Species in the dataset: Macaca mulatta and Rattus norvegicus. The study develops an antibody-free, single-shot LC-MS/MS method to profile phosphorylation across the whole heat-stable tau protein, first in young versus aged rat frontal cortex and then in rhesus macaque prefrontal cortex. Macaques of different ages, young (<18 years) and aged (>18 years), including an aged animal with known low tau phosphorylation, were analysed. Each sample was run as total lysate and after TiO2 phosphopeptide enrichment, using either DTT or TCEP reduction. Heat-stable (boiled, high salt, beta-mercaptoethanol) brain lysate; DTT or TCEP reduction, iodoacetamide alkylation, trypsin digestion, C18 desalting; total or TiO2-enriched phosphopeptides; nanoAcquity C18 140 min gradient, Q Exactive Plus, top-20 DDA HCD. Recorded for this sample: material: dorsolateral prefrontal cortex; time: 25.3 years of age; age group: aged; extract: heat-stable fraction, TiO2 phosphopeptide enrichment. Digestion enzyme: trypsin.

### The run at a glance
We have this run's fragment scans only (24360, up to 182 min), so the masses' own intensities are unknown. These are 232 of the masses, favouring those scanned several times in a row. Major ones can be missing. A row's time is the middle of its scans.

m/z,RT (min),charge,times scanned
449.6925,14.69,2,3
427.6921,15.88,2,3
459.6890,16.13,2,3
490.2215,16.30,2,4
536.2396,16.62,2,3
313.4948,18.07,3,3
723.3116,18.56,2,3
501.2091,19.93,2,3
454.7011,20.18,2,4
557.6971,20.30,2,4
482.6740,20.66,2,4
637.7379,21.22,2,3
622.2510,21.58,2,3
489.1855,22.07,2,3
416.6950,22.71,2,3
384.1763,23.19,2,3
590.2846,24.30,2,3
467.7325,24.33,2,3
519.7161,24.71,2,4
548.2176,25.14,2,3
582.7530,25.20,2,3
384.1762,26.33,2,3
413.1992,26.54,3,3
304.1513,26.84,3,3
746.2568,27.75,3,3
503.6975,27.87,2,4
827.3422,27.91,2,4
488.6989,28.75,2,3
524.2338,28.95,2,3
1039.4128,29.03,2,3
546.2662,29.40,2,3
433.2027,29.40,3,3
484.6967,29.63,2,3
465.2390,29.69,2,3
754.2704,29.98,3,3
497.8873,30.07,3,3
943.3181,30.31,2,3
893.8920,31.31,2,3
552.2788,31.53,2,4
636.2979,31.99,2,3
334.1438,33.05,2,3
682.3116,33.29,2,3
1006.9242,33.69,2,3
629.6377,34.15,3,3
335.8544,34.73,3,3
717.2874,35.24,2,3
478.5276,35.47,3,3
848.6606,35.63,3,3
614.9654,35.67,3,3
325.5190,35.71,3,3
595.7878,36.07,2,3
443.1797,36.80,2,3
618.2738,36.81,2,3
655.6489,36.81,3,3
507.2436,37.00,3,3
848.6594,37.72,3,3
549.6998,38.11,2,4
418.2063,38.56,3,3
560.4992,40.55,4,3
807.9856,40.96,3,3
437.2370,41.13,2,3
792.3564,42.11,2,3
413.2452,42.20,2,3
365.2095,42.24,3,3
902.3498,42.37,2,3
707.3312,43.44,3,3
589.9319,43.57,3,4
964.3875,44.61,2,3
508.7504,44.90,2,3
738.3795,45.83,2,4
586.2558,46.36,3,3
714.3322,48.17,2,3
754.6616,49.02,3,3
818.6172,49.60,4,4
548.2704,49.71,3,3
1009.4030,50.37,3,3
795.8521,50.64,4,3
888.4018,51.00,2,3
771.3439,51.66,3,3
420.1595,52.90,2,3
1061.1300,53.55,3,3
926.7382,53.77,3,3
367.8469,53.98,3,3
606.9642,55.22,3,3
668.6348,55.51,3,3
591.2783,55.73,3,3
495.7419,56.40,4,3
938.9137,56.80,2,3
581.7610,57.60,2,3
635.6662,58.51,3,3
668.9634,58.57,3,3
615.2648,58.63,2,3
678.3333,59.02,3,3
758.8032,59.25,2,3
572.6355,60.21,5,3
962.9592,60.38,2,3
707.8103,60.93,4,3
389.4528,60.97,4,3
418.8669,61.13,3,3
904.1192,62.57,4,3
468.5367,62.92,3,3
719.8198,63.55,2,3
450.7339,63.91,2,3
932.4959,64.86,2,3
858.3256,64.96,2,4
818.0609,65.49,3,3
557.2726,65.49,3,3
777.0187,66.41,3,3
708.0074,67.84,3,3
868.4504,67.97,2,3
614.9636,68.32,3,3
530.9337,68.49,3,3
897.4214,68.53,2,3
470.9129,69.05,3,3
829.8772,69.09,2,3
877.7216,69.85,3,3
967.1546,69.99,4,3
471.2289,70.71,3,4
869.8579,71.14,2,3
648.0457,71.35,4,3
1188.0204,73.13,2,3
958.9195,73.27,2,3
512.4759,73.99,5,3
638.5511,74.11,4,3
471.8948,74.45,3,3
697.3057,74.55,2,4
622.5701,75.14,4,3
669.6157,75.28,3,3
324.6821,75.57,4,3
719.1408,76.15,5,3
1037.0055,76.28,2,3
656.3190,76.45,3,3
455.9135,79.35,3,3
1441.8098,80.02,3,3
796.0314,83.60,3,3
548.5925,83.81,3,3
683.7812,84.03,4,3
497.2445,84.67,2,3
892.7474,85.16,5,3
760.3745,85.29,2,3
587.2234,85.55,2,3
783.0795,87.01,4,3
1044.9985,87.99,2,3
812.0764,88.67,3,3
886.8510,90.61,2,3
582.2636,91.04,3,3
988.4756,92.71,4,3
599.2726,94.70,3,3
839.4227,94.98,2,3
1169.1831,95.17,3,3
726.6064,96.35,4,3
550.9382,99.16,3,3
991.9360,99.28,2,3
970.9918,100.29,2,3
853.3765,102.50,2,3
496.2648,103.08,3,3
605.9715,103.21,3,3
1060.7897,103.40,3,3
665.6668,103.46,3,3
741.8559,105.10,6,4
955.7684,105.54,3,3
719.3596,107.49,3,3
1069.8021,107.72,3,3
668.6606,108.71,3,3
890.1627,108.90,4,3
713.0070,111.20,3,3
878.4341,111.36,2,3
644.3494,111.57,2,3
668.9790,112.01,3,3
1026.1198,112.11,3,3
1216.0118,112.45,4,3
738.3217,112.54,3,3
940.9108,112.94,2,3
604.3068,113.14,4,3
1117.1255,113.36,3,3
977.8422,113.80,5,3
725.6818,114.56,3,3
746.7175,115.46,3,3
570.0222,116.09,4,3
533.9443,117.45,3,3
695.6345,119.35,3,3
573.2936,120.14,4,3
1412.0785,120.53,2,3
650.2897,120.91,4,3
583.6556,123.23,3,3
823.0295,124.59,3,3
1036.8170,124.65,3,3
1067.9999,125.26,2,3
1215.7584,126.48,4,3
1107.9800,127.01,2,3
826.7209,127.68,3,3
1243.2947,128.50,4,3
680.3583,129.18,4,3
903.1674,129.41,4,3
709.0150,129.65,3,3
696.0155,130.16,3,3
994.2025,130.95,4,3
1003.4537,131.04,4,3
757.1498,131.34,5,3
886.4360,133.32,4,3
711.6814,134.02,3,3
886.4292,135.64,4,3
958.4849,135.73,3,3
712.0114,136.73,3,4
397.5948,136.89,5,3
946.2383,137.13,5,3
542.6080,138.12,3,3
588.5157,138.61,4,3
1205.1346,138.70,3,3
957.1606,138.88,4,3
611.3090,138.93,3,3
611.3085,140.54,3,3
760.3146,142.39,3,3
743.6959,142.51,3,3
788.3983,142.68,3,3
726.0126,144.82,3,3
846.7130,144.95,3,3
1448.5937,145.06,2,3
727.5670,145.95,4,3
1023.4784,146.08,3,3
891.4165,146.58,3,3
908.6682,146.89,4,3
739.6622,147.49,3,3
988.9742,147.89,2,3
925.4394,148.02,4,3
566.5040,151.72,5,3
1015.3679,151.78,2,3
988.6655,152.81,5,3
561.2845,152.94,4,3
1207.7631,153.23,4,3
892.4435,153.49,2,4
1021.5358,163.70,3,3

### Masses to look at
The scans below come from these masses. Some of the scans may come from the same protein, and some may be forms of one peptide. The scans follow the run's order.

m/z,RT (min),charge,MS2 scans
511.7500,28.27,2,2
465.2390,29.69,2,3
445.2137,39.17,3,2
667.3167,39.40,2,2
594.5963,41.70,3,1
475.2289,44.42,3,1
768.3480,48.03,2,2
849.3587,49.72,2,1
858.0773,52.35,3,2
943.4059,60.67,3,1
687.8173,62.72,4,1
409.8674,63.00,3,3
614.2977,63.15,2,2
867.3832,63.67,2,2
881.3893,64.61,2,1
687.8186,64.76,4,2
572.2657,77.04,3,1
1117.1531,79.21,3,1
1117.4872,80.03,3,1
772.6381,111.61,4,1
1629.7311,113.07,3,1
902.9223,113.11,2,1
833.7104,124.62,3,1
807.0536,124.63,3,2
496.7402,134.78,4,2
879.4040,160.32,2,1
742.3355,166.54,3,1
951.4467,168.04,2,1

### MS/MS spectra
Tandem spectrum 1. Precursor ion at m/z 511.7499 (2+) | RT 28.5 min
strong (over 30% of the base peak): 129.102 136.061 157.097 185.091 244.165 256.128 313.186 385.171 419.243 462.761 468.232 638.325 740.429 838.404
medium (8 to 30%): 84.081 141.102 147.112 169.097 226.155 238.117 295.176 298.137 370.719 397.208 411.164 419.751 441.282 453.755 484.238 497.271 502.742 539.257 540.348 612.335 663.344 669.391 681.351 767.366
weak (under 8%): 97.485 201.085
Ion assignments: {"a2": 157.097, "y2": 244.165, "b2": 185.091, "precursor-H3PO4++": 462.761, "y3-H3PO4": 313.186, "y7-H3PO4": 740.429, "y7": 838.404, "y8-H3PO4++": 419.243, "b4": 385.171, "b3": 256.128, "y8++": 468.232, "y5": 638.325, "y1-H2O": 129.102, "y6-H3PO4": 669.391, "b5": 484.238, "b7-H3PO4": 681.351, "y5-H3PO4": 540.348, "y4-H3PO4": 441.282, "y2-H2O": 226.155, "internal PA": 169.097, "b3-H2O": 238.117, "internal PAE": 298.137, "y6": 767.366, "K-NH3 immonium": 84.081, "y3": 411.164, "y4": 539.257, "y1": 147.112, "b6": 612.335, "internal PA-CO": 141.102, "y7-H3PO4++": 370.719, "internal PAEV": 397.208, "precursor-H2O++": 502.742, "internal AE": 201.085}
Suggested sequence: SPAEVKS(ph)PK
Est. probability: 70%
Other contenders: SPEAVKS(ph)PK (prob. 5%); none of these (prob. 25%)
These differ by one swap of neighbours.

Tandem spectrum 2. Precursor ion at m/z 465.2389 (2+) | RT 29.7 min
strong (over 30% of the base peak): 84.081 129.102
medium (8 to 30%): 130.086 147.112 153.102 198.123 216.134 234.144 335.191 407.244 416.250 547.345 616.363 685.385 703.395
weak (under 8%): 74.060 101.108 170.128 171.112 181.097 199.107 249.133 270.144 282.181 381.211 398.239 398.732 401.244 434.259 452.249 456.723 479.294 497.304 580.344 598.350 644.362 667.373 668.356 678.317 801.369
Ion assignments: {"K-NH3 immonium": 84.081, "y1-H2O": 129.102, "y7-H3PO4": 703.395, "y1": 147.112, "y2": 234.144, "y3": 335.191, "y6-H3PO4": 616.363, "y1-NH3": 130.086, "b2": 216.134, "b2-H2O": 198.123, "precursor-H3PO4++": 416.250, "b7-H3PO4": 685.385, "y5": 547.345, "a1": 101.108, "b4-H3PO4": 398.239, "precursor-NH3++": 456.723, "y4": 434.259, "b2-NH3": 199.107, "b6-H3PO4": 598.350, "T immonium": 74.060, "b6-H2O": 678.317, "y7": 801.369, "b5-H3PO4": 497.304}
Suggested sequence: KSS(ph)LVTSK
Est. probability: 95%
Source protein: Alpha-endosulfine (ENSA, A0A1D5QWW1)

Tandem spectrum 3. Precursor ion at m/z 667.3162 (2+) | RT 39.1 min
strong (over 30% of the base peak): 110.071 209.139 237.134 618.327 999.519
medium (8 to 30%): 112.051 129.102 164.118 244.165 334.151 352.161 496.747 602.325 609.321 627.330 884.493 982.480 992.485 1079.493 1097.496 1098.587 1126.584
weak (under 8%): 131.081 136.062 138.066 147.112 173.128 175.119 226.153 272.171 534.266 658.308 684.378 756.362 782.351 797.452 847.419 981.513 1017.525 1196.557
Ion assignments: {"H immonium": 110.071, "a2": 209.139, "precursor-H3PO4++": 618.327, "b2": 237.134, "y9-H3PO4": 999.519, "y1-H2O": 129.102, "y2": 244.165, "b9-H3PO4": 992.485, "y10-H3PO4": 1098.587, "y9": 1097.496, "y8-H3PO4": 884.493, "b3": 352.161, "b3-H2O": 334.151, "b9-H3PO4++": 496.747, "y9-H2O": 1079.493, "y6-H3PO4": 684.378, "y2-H2O": 226.153, "precursor-H2O++": 658.308, "y6": 782.351, "y1": 147.112, "b5-H2O": 534.266, "y10": 1196.557}
Suggested sequence: HVDSLSQRS(ph)PK
Est. probability: 95%
Other contenders: HVDSLS(ph)QRSPK (prob. 5%)
The peaks do not settle the modification site.
Source protein: Septin 9 (SEPTIN9, A0A1D5RAF7)

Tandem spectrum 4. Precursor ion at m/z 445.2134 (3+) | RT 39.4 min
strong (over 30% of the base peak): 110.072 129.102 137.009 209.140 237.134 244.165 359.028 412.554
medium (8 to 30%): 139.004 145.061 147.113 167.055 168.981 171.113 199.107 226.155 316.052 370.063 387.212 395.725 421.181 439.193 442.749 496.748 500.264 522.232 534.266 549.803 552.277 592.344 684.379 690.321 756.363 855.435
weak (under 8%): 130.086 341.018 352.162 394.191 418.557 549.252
The same neutral mass as scan 3, at another charge and at about the same time. The peaks in common include scan 3's b2, b3, y1 and y2.
Ion assignments: {"H immonium": 110.072, "a2": 209.140, "y2": 244.165, "b2": 237.134, "precursor-H3PO4+++": 412.554, "y1-H2O": 129.102, "b4": 439.193, "b9-H3PO4++": 496.748, "y2-H2O": 226.155, "y6-H3PO4": 684.379, "y9-H3PO4++": 500.264, "y1": 147.113, "y10-H3PO4++": 549.803, "b4-H2O": 421.181, "b5-H2O": 534.266, "y8-H3PO4++": 442.749, "b5": 552.277, "b3": 352.162, "y9++": 549.252, "y1-NH3": 130.086}
Suggested sequence: HVDSLSQRS(ph)PK
Est. probability: 98%
Source protein: Septin 9 (SEPTIN9, A0A1D5RAF7)

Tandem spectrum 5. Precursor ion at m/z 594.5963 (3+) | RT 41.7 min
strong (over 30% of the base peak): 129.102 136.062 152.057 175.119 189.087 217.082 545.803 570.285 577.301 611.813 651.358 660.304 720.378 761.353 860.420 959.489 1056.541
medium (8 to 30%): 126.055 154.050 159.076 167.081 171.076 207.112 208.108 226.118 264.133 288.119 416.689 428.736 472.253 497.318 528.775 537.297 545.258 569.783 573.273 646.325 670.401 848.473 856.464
Ion assignments: {"y7": 761.353, "b2": 217.082, "y11++": 577.301, "a2": 189.087, "y10": 1056.541, "y8": 860.420, "y6": 660.304, "y1": 175.119, "y9": 959.489, "y12-H3PO4++": 611.813, "y5": 573.273, "b3": 288.119, "y10++": 528.775, "internal AS": 159.076}
Suggested sequence: SEASSS(ph)PPVVTSSSHSR
Est. probability: 90%
Source protein: Sex determining region Y-box 2 (SOX2, B8XIA2)

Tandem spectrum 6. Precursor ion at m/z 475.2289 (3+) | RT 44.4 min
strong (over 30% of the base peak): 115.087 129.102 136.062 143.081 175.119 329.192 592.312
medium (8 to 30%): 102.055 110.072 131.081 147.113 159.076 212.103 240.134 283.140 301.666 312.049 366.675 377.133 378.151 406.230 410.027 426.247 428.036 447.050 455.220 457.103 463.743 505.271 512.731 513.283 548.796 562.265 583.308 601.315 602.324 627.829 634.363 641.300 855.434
Ion assignments: {"y12-H3PO4++": 592.312, "a2": 115.087, "y3": 329.192, "b2": 143.081, "y1": 175.119, "y10-H3PO4++": 513.283, "y8-H3PO4++": 406.230, "y9-H3PO4++": 463.743, "y11-H3PO4++": 548.796, "y12++": 641.300, "internal AS": 159.076, "y9++": 512.731, "b3-H2O": 212.103, "internal AS-CO": 131.081, "y8++": 455.220, "y10++": 562.265, "b4-H2O": 283.140, "y13-H3PO4++": 627.829}
Suggested sequence: AASAVDAVSRS(ph)PGR
Est. probability: 85%
Other contenders: AASAVDAVS(ph)RSPGR (prob. 10%)
The peaks do not settle the modification site.
Source protein: Protein phosphatase 6 regulatory subunit 2 (PPP6R2, F7EEC3)

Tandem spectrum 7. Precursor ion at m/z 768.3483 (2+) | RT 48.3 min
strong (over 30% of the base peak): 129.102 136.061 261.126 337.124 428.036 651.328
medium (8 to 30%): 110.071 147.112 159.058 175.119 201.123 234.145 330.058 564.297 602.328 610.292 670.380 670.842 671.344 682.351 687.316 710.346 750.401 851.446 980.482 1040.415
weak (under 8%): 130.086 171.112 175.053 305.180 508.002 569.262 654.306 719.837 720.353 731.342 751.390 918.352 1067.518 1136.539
Ion assignments: {"y7": 651.328, "y1-H2O": 129.102, "y9": 851.446, "y8": 750.401, "y10": 980.482, "y2": 234.145, "y6": 564.297, "y1": 147.112, "b2": 201.123, "y12-H3PO4": 1136.539, "y3": 305.180, "y11": 1067.518, "y1-NH3": 130.086}
Suggested sequence: LSTS(ph)SETVSSTAASK
Est. probability: 75%
Other contenders: LST(ph)SSETVSSTAASK (prob. 20%)
The peaks do not settle the modification site.
Source protein: Neuronal tyrosine-phosphorylated phosphoinositide-3-kinase adaptor 2 (NYAP2, A0A1D5QY88)

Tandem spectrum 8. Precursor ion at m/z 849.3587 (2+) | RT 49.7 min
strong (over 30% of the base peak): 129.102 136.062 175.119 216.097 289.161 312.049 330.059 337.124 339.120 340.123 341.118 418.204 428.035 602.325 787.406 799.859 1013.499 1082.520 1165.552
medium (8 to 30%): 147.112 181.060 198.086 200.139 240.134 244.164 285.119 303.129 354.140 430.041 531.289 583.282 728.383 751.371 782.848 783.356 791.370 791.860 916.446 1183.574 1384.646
Ion assignments: {"y9": 1013.499, "b2": 216.097, "y7": 787.406, "y3": 418.204, "y5": 602.325, "y2": 289.161, "y10-H3PO4": 1082.520, "y1": 175.119, "y4": 531.289, "b3": 303.129, "y11-H3PO4": 1183.574, "y8": 916.446, "y13-H3PO4": 1384.646, "b2-H2O": 198.086, "b3-H2O": 285.119}
Suggested sequence: SQSNTS(ph)PEGQALENR
Est. probability: 98%
Source protein: SH3 domain-binding protein 5 (SH3BP5, A0A5F8AAH3)

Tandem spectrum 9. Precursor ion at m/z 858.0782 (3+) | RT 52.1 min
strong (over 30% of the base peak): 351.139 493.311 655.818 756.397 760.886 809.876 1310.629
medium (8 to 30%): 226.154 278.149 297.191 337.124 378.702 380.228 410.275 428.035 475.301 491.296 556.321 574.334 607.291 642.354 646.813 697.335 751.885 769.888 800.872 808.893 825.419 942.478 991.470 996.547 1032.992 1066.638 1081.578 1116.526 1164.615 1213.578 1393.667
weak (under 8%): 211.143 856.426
Ion assignments: no assignments
Suggested sequence: no peptide assigned

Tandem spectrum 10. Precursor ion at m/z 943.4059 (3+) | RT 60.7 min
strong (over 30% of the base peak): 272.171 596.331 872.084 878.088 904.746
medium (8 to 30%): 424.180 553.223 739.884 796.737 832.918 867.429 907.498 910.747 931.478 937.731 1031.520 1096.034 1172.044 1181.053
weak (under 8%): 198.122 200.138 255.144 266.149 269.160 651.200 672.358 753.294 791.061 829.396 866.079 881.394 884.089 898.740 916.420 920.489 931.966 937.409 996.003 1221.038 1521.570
Ion assignments: {"y2": 272.171, "y11++": 596.331, "y17-H3PO4++": 867.429, "y16++": 832.918, "precursor-H3PO4+++": 910.747, "y18-H3PO4++": 931.478, "precursor-NH3+++": 937.731, "y20-H3PO4++": 1031.520, "y14++": 739.884, "y21-H3PO4++": 1096.034, "y8": 907.498, "precursor-H2O+++": 937.409, "y19-H3PO4++": 996.003, "y2-NH3": 255.144, "b5-H2O": 651.200, "y17++": 916.420}
Suggested sequence: EDS(ph)KEAEKS(ph)GEATDGARPQALPEPR
Est. probability: 90%
Source protein: Chromogranin-A (CHGA, H9FPA7)

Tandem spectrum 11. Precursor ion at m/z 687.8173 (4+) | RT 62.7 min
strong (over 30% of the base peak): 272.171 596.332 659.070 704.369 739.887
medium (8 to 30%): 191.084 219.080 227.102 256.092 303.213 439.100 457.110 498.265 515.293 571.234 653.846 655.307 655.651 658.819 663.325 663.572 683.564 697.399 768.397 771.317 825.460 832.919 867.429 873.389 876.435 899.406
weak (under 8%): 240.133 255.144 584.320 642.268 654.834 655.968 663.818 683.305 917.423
Compared with scan 10, this peptide measures about 79.96 Da lighter. The peaks in common include that scan's y2, y11++, y14++ and y16++.
Ion assignments: {"y2": 272.171, "y14++": 739.887, "y11++": 596.332, "y13++": 704.369, "y17-H3PO4++": 867.429, "y12++": 653.846, "y16++": 832.919, "precursor-H3PO4++++ isotope": 663.572, "b7-H2O": 771.317, "internal PE": 227.102, "precursor-NH3++++": 683.564, "y4": 498.265, "b8-H2O": 899.406, "precursor-H3PO4++++": 663.325, "precursor-H3PO4++++ 2nd isotope": 663.818, "y2-NH3": 255.144, "b8": 917.423, "b6-H2O": 642.268}
Suggested sequence: EDSKEAEKS(ph)GEATDGARPQALPEPR
Est. probability: 50%
Other contenders: EDS(ph)KEAEKSGEATDGARPQALPEPR (prob. 40%)
The peaks do not settle the modification site.
Source protein: Chromogranin-A (CHGA, H9FPA7)

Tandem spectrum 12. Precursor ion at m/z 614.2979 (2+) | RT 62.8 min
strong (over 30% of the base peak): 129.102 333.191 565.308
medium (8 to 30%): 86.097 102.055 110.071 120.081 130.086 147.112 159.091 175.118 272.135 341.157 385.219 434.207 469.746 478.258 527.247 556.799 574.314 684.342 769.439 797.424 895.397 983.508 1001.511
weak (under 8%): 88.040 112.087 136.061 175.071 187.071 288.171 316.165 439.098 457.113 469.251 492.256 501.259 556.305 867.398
Ion assignments: {"precursor-H3PO4++": 565.308, "y1-H2O": 129.102, "y2": 333.191, "y1": 147.112, "L/I immonium": 86.097, "b7-H3PO4": 797.424, "y1-NH3": 130.086, "W immonium": 159.091, "b2": 272.135, "b8-H3PO4": 983.508, "y8-H2O++": 527.247, "b6-H3PO4": 684.342, "b7": 895.397, "b3-H3PO4": 341.157, "b8-H3PO4++": 492.256, "D immonium": 88.040, "R-NH3 immonium": 112.087, "y2-NH3": 316.165, "b4-H3PO4": 469.251}
Suggested sequence: RDS(ph)KTNIWK
Est. probability: 90%
Other contenders: RDSKT(ph)NIWK (prob. 10%)
The peaks do not settle the modification site.
Source protein: KIAA1946 (FAM171B, I2CYI2)

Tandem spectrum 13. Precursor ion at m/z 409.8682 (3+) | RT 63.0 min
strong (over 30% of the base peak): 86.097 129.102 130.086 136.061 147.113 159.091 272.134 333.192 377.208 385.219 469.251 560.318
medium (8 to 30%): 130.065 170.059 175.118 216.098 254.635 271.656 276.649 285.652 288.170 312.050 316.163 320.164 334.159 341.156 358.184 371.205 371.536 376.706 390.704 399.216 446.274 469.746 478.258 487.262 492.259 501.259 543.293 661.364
Same neutral mass as scan 12, at another charge and at about the same time. Recurring here: that scan's b2, y1 and y2.
Ion assignments: {"y1-H2O": 129.102, "precursor-H3PO4+++": 377.208, "b2": 272.134, "W immonium": 159.091, "y2": 333.192, "b4-H3PO4": 469.251, "y1-NH3": 130.086, "y1": 147.113, "L/I immonium": 86.097, "y4": 560.318, "y3": 446.274, "b5-H3PO4++": 285.652, "y5": 661.364, "b7-H3PO4++": 399.216, "b3-H3PO4": 341.156, "internal TN": 216.098, "y2-NH3": 316.163, "y4-NH3": 543.293, "b8-H3PO4++": 492.259, "y8-H3PO4++": 487.262}
Suggested sequence: RDS(ph)KTNIWK
Est. probability: 99%
Source protein: KIAA1946 (FAM171B, I2CYI2)

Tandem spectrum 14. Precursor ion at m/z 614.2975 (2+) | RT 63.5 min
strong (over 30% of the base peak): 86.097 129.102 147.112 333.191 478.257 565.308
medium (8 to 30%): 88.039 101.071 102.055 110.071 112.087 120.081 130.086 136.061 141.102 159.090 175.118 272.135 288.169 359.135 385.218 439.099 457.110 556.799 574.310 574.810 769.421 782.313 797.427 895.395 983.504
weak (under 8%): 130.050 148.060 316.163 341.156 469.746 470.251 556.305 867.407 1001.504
The same precursor as scan 12. Recurring here: that scan's b2, b7, y1 and y2.
Ion assignments: {"precursor-H3PO4++": 565.308, "y1-H2O": 129.102, "L/I immonium": 86.097, "y2": 333.191, "y1": 147.112, "W immonium": 159.090, "b2": 272.135, "y1-NH3": 130.086, "b8-H3PO4": 983.504, "b7-H3PO4": 797.427, "b7": 895.395, "D immonium": 88.039, "R-NH3 immonium": 112.087, "b6": 782.313, "a7": 867.407, "y2-NH3": 316.163, "b3-H3PO4": 341.156}
Suggested sequence: RDS(ph)KTNIWK
Est. probability: 80%
Other contenders: RDSKT(ph)NIWK (prob. 15%)
The peaks do not settle the modification site.
Source protein: KIAA1946 (FAM171B, I2CYI2)

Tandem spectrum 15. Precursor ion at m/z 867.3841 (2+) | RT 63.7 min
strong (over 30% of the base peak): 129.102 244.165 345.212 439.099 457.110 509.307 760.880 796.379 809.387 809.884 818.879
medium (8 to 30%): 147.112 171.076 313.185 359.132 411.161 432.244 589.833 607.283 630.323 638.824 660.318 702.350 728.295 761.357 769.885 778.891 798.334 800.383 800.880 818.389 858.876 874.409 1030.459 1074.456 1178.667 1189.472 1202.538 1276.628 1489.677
Ion assignments: {"y1-H2O": 129.102, "y3": 345.212, "precursor-H3PO4++": 818.389, "y1": 147.112, "b6": 660.318, "y9": 1074.456, "precursor-NH3++": 858.876, "y10": 1189.472, "y4": 432.244, "y7": 798.334, "b14-H3PO4": 1489.677}
Suggested sequence: KSTVEDFEANT(ph)SPTK
Est. probability: 70%
Other contenders: KSTVEDFEANTS(ph)PTK (prob. 20%)
The peaks do not settle the modification site.
Source protein: KIAA1946 (FAM171B, I2CYI2)

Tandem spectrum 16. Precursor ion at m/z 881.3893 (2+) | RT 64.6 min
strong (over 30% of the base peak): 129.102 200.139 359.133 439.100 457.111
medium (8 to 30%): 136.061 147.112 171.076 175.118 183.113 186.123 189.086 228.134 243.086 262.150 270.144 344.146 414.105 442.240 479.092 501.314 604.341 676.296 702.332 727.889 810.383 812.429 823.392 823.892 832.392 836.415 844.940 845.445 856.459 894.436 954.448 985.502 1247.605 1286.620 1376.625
Ion assignments: {"b3-H2O": 270.144, "y1": 175.118, "y4": 501.314, "precursor-H3PO4++": 832.392, "y8": 954.448, "y8-H3PO4": 856.459, "b2": 189.086, "y9-H3PO4": 985.502, "b2-H2O": 171.076, "internal VED": 344.146, "y11-H3PO4": 1247.605, "y12-H3PO4": 1376.625}
Suggested sequence: STVEDFEANTS(ph)PTKR
Est. probability: 90%
Other contenders: STVEDFEANT(ph)SPTKR (prob. 10%)
The peaks do not settle the modification site.
Source protein: KIAA1946 (FAM171B, I2CYI2)

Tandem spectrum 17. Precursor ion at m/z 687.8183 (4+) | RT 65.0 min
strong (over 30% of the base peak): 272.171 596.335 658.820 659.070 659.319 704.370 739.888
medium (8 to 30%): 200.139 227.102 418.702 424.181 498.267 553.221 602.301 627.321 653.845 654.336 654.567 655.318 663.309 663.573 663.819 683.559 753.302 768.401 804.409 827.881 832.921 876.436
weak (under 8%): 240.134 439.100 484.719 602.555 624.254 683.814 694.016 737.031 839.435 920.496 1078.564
Against scan 10, the neutral mass is about 79.95 Da lighter. Recurring here: scan 10's y2, y11++, y14++ and y16++. Shifted by that mass, divided by the ion's charge: scan 10's y17++ to 876.436.
Ion assignments: {"y2": 272.171, "y11++": 596.335, "y14++": 739.888, "y13++": 704.370, "y17++": 876.436, "y16++": 832.921, "y12++": 653.845, "internal PE": 227.102, "y4": 498.267, "precursor-NH3++++": 683.559, "y15++": 804.409, "y18+++": 627.321, "precursor-NH3++++ isotope": 683.814, "y21+++": 737.031, "y20+++": 694.016}
Suggested sequence: EDS(ph)KEAEKSGEATDGARPQALPEPR
Est. probability: 98%
Source protein: Chromogranin-A (CHGA, H9FPA7)

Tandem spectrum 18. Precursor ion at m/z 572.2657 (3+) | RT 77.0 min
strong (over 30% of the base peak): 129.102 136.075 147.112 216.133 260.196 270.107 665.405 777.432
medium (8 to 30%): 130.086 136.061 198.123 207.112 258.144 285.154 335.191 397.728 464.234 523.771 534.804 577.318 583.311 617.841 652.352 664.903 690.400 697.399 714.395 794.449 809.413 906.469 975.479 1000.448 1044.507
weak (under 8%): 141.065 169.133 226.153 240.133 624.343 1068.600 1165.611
Ion assignments: no assignments
Suggested sequence: none found

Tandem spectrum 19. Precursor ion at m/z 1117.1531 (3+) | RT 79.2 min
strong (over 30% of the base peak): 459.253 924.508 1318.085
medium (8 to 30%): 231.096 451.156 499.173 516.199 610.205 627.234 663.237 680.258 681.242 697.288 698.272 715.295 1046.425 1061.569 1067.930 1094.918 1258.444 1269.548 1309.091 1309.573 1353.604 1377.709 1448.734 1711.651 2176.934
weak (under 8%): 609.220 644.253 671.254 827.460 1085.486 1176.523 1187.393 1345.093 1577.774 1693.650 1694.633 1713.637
Ion assignments: {"y24++": 1318.085, "y9": 924.508, "y4": 459.253, "b7-NH3": 698.272, "y25++": 1353.604, "b6-NH3": 627.234, "y24-NH3++": 1309.573, "b7": 715.295, "b7-H2O": 697.288, "y24-H2O++": 1309.091, "b5-NH3": 499.173, "b5": 516.199, "y10": 1061.569, "y13": 1377.709, "b2": 231.096, "y23++": 1269.548, "y14": 1448.734, "y8": 827.460, "y21++": 1176.523, "b6": 644.253, "y25-NH3++": 1345.093, "y15": 1577.774}
Suggested sequence: TEGNNQAPGEEEEEEEEATNTHPPASLPSQK
Est. probability: 90%
Source protein: Chromogranin-A (CHGA, H9FPA7)

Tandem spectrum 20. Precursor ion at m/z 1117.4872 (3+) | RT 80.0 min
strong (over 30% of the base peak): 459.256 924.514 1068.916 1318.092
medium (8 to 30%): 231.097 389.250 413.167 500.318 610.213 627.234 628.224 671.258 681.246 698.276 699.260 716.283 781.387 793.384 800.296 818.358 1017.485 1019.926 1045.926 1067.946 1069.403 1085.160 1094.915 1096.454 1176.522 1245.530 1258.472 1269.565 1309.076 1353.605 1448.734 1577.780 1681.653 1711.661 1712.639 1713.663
Relative to scan 19, this peptide measures about 1.00 Da heavier. Recurring here: scan 19's y4, y9, y14, y15, y21++, y23++, y24++ and y25++. Moved by the same mass: that scan's b7 to 716.283.
Ion assignments: {"y24++": 1318.092, "y9": 924.514, "y4": 459.256, "y25++": 1353.605, "y24-H2O++": 1309.076, "b7-H2O": 698.276, "b7": 716.283, "b7-NH3": 699.260, "b2": 231.097, "b6-NH3": 628.224, "b6-H2O": 627.234, "internal PGEE": 413.167, "y14": 1448.734, "y15": 1577.780, "y23++": 1269.565, "y21++": 1176.522}
Suggested sequence: TEGN(deam)NQAPGEEEEEEEEATNTHPPASLPSQK
Est. probability: 55%
Other contenders: TEGNN(deam)QAPGEEEEEEEEATNTHPPASLPSQK (prob. 25%); TEGNNQ(deam)APGEEEEEEEEATNTHPPASLPSQK (prob. 5%)
The peaks do not settle the modification site.
Source protein: Chromogranin-A (CHGA, H9FPA7)

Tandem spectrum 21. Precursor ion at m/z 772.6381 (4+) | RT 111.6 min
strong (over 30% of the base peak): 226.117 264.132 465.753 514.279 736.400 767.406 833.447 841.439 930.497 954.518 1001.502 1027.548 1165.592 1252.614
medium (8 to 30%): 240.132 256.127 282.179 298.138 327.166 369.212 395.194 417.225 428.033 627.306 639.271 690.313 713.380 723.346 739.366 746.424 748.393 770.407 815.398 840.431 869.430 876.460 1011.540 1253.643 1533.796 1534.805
Ion assignments: {"y7": 833.447, "y8": 930.497, "y9": 1027.548, "y9++": 514.279, "y6": 736.400, "b8": 841.439, "internal GPA": 226.117, "y8++": 465.753, "b9": 954.518, "y7++": 417.225, "internal PAS": 256.127, "b10": 1011.540, "internal PAL": 282.179, "internal PALS": 369.212, "b7": 770.407, "internal PASA": 327.166}
Suggested sequence: LEKEQAAALGPASATPALSSS(ph)PPPPSTLYR
Est. probability: 30%
Other contenders: LEKEQAAALGPASAT(ph)PALSSSPPPPSTLYR (prob. 25%); LEKEQAAALGPASATPALS(ph)SSPPPPSTLYR (prob. 15%); LEKEQAAALGPAS(ph)ATPALSSSPPPPSTLYR (prob. 15%); none of these (prob. 15%)
The peaks do not settle the modification site.
Source protein: Neuronal tyrosine-phosphorylated phosphoinositide-3-kinase adaptor 2 (NYAP2, A0A1D5QY88), if the peptide is right

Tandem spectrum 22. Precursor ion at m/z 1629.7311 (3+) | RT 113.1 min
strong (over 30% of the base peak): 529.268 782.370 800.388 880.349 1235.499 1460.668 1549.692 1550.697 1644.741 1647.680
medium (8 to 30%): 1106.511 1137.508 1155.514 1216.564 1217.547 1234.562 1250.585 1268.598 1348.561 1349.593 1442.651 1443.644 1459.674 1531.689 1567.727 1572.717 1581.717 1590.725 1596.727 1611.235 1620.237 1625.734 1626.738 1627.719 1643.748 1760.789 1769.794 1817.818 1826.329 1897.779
Ion assignments: no assignments
Suggested sequence: unknown

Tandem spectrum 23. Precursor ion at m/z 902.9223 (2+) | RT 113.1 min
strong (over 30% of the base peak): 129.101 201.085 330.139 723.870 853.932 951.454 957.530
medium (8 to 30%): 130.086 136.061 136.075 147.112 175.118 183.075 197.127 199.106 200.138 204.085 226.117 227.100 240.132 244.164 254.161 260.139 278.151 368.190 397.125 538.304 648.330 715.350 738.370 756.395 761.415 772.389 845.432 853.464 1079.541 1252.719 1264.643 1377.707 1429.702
Ion assignments: {"y1-H2O": 129.101, "y9": 951.454, "precursor-H3PO4++": 853.932, "y14-H3PO4++": 723.870, "b3-H3PO4": 330.139, "y1": 147.112, "y2": 278.151, "y4": 538.304, "y1-NH3": 130.086, "b14-H3PO4": 1429.702, "Y immonium": 136.075, "y15-H3PO4++": 772.389, "y12": 1264.643, "y13": 1377.707, "y10": 1079.541, "y2-H2O": 260.139, "b7-H3PO4": 756.395, "b14-H3PO4++": 715.350, "b8-H3PO4": 853.464}
Suggested sequence: YPS(ph)LGQKPGGSDFLMK
Est. probability: 99%
Source protein: Alpha-endosulfine (ENSA, A0A1D5QWW1)

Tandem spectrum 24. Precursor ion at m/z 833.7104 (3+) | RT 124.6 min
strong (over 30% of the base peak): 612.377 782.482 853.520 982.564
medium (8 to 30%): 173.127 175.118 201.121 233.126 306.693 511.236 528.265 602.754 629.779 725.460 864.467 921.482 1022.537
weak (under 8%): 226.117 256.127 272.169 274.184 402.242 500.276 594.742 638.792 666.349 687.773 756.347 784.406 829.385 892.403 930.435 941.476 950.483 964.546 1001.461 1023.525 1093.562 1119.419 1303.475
Ion assignments: {"y5": 612.377, "y7": 782.482, "y8": 853.520, "y9": 982.564, "b4-NH3": 511.236, "y1": 175.118, "b4": 528.265, "y6": 725.460, "y5++": 306.693, "y9-H2O": 964.546, "y3": 402.242, "y2": 274.184, "b9-NH3": 1119.419}
Suggested sequence: QGWRPSS(ph)QEDS(ph)VEAGLPLQVR
Est. probability: 40%
Other contenders: QGWRPS(ph)SQEDS(ph)VEAGLPLQVR (prob. 35%); QGWRPS(ph)S(ph)QEDSVEAGLPLQVR (prob. 15%)
The peaks do not settle the modification site.
Source protein: Chromogranin-A (CHGA, H9FPA7)

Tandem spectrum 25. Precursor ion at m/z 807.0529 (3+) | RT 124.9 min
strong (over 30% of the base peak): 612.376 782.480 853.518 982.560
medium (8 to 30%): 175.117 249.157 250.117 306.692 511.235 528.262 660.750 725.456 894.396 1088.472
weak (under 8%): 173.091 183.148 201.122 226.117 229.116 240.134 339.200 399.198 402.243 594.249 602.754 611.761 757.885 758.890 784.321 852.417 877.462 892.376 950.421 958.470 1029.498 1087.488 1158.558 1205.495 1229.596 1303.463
Ion assignments: {"y5": 612.376, "y7": 782.480, "y9": 982.560, "y8": 853.518, "y1": 175.117, "b4-NH3": 511.235, "y5++": 306.692, "b4": 528.262, "b11-H2O++": 660.750, "y6": 725.456, "internal VE": 229.116, "internal VE-CO": 201.122, "internal PLQ": 339.200, "y3": 402.243}
Suggested sequence: QGWRPSS(ph)QEDSVEAGLPLQVR
Est. probability: 30%
Other contenders: QGWRPS(ph)SQEDSVEAGLPLQVR (prob. 30%); QGWRPSSQEDS(ph)VEAGLPLQVR (prob. 30%)
The peaks do not settle the modification site.
Source protein: Chromogranin-A (CHGA, H9FPA7)

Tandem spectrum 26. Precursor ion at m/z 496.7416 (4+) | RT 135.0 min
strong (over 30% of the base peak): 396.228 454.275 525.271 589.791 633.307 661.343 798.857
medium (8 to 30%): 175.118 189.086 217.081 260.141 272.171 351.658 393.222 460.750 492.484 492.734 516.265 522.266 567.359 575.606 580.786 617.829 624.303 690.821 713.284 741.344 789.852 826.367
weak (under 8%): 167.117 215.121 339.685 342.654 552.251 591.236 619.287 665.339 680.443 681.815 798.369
Ion assignments: no assignments
Suggested sequence: no confident match

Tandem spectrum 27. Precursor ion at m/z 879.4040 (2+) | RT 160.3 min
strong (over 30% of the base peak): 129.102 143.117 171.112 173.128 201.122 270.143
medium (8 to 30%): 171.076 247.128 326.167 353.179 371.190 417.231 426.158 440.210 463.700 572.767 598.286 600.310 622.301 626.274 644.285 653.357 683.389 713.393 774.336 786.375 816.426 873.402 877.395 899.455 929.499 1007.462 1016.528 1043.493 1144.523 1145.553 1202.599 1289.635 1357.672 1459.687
Ion assignments: {"a2": 173.128, "internal LG-CO": 143.117, "b2": 201.122, "internal LG": 171.112, "b3-H3PO4": 270.143, "y6": 653.357, "y11": 1202.599, "y2": 247.128, "y7": 816.426, "y12": 1289.635, "b11-H3PO4++": 572.767, "b4-H3PO4": 371.190, "b7-H3PO4": 644.285, "b10-H3PO4": 1007.462, "y4": 417.231, "y9": 1016.528, "b11-H3PO4": 1144.523, "b12-H3PO4++": 622.301, "y8": 929.499, "y14-H3PO4": 1459.687}
Suggested sequence: SLS(ph)TSGESLYHVLGLD
Est. probability: 90%
Other contenders: SLST(ph)SGESLYHVLGLD (prob. 5%)
The peaks do not settle the modification site.
Source protein: DnaJ homolog subfamily C member 5 (Dnajc5, P60905, Rattus norvegicus)

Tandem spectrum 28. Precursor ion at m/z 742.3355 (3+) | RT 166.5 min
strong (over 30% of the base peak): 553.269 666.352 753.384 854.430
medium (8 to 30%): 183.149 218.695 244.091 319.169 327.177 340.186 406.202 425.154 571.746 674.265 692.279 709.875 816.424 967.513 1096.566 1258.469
Ion assignments: {"y8": 854.430, "y5": 553.269, "y7": 753.384, "y6": 666.352, "y4": 406.202, "y10": 1096.566, "y9": 967.513, "b10": 1258.469, "y3": 319.169, "b3-H3PO4": 327.177, "b3": 425.154, "internal PLE": 340.186}
Suggested sequence: SRT(ph)PTS(ph)PLEELTSLFSSGR
Est. probability: 50%
Other contenders: S(ph)RTPTS(ph)PLEELTSLFSSGR (prob. 30%); SRT(ph)PT(ph)SPLEELTSLFSSGR (prob. 10%)
The peaks do not settle the modification site.
Source protein: Neuronal tyrosine-phosphorylated phosphoinositide-3-kinase adaptor 2 (NYAP2, A0A1D5QY88)

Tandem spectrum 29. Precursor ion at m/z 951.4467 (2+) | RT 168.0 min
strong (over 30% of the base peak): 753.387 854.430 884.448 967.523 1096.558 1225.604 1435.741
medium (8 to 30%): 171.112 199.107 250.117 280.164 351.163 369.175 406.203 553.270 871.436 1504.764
Ion assignments: {"y13": 1435.741, "y8": 854.430, "y11": 1225.604, "y10": 1096.558, "y7": 753.387, "y9": 967.523, "b4-H3PO4": 369.175, "y5": 553.270, "y14-H3PO4": 1504.764, "y4": 406.203, "b2": 199.107, "a2": 171.112}
Suggested sequence: TPTS(ph)PLEELTSLFSSGR
Est. probability: 95%
Source protein: Neuronal tyrosine-phosphorylated phosphoinositide-3-kinase adaptor 2 (NYAP2, A0A1D5QY88)

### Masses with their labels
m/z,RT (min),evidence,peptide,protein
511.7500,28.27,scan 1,SPAEVKS(ph)PK (uncertain),-
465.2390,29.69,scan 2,KSS(ph)LVTSK,ENSA
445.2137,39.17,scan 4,HVDSLSQRS(ph)PK,SEPTIN9
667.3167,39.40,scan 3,HVDSLSQRS(ph)PK (site uncertain),SEPTIN9
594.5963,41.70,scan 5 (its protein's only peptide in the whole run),SEASSS(ph)PPVVTSSSHSR,SOX2 (rests on one peptide)
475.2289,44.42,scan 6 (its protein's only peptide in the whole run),AASAVDAVSRS(ph)PGR (site uncertain),PPP6R2 (rests on one peptide)
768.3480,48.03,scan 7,LSTS(ph)SETVSSTAASK (site uncertain),NYAP2
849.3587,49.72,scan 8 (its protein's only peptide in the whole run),SQSNTS(ph)PEGQALENR,SH3BP5 (rests on one peptide)
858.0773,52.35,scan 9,unknown,-
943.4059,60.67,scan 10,EDS(ph)KEAEKS(ph)GEATDGARPQALPEPR,CHGA
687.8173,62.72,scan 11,EDSKEAEKS(ph)GEATDGARPQALPEPR (site uncertain),CHGA
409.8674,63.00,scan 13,RDS(ph)KTNIWK,FAM171B
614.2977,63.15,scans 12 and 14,RDS(ph)KTNIWK (site uncertain),FAM171B
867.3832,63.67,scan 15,KSTVEDFEANT(ph)SPTK (site uncertain),FAM171B
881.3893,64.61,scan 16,STVEDFEANTS(ph)PTKR (site uncertain),FAM171B
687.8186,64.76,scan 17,EDS(ph)KEAEKSGEATDGARPQALPEPR,CHGA
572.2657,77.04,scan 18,unknown,-
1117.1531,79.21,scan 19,TEGNNQAPGEEEEEEEEATNTHPPASLPSQK,CHGA
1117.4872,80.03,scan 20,TEGN(deam)NQAPGEEEEEEEEATNTHPPASLPSQK (site uncertain),CHGA
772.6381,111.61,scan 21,LEKEQAAALGPASATPALSSS(ph)PPPPSTLYR (only a guess),"NYAP2, if the peptide is right"
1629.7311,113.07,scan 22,unknown,-
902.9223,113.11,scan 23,YPS(ph)LGQKPGGSDFLMK,ENSA
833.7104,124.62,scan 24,QGWRPSS(ph)QEDS(ph)VEAGLPLQVR (site uncertain),CHGA
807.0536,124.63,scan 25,QGWRPSS(ph)QEDSVEAGLPLQVR (site uncertain),CHGA
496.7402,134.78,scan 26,unknown,-
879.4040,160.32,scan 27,SLS(ph)TSGESLYHVLGLD (site uncertain),Dnajc5
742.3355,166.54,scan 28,SRT(ph)PTS(ph)PLEELTSLFSSGR (site uncertain),NYAP2
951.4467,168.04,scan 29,TPTS(ph)PLEELTSLFSSGR,NYAP2

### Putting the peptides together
- Scans 2 and 23: 2 peptides of Alpha-endosulfine (ENSA, A0A1D5QWW1). These scans cover residues 41-56 and 107-114 of its 159 residues.
- Scans 7, 28 and 29: 3 peptides of Neuronal tyrosine-phosphorylated phosphoinositide-3-kinase adaptor 2 (NYAP2, A0A1D5QY88). These scans cover residues 151-165 and 504-522 of its 719 residues. Scan 21 may belong here too.
- Scans 10, 11, 17, 19, 20, 24 and 25: 3 peptides of Chromogranin-A (CHGA, H9FPA7). These scans cover residues 134-158, 163-193 and 393-413 of its 458 residues.
- Scans 12, 13, 14, 15 and 16: 3 peptides of KIAA1946 (FAM171B, I2CYI2). These scans cover residues 782-797 and 806-814 of its 825 residues.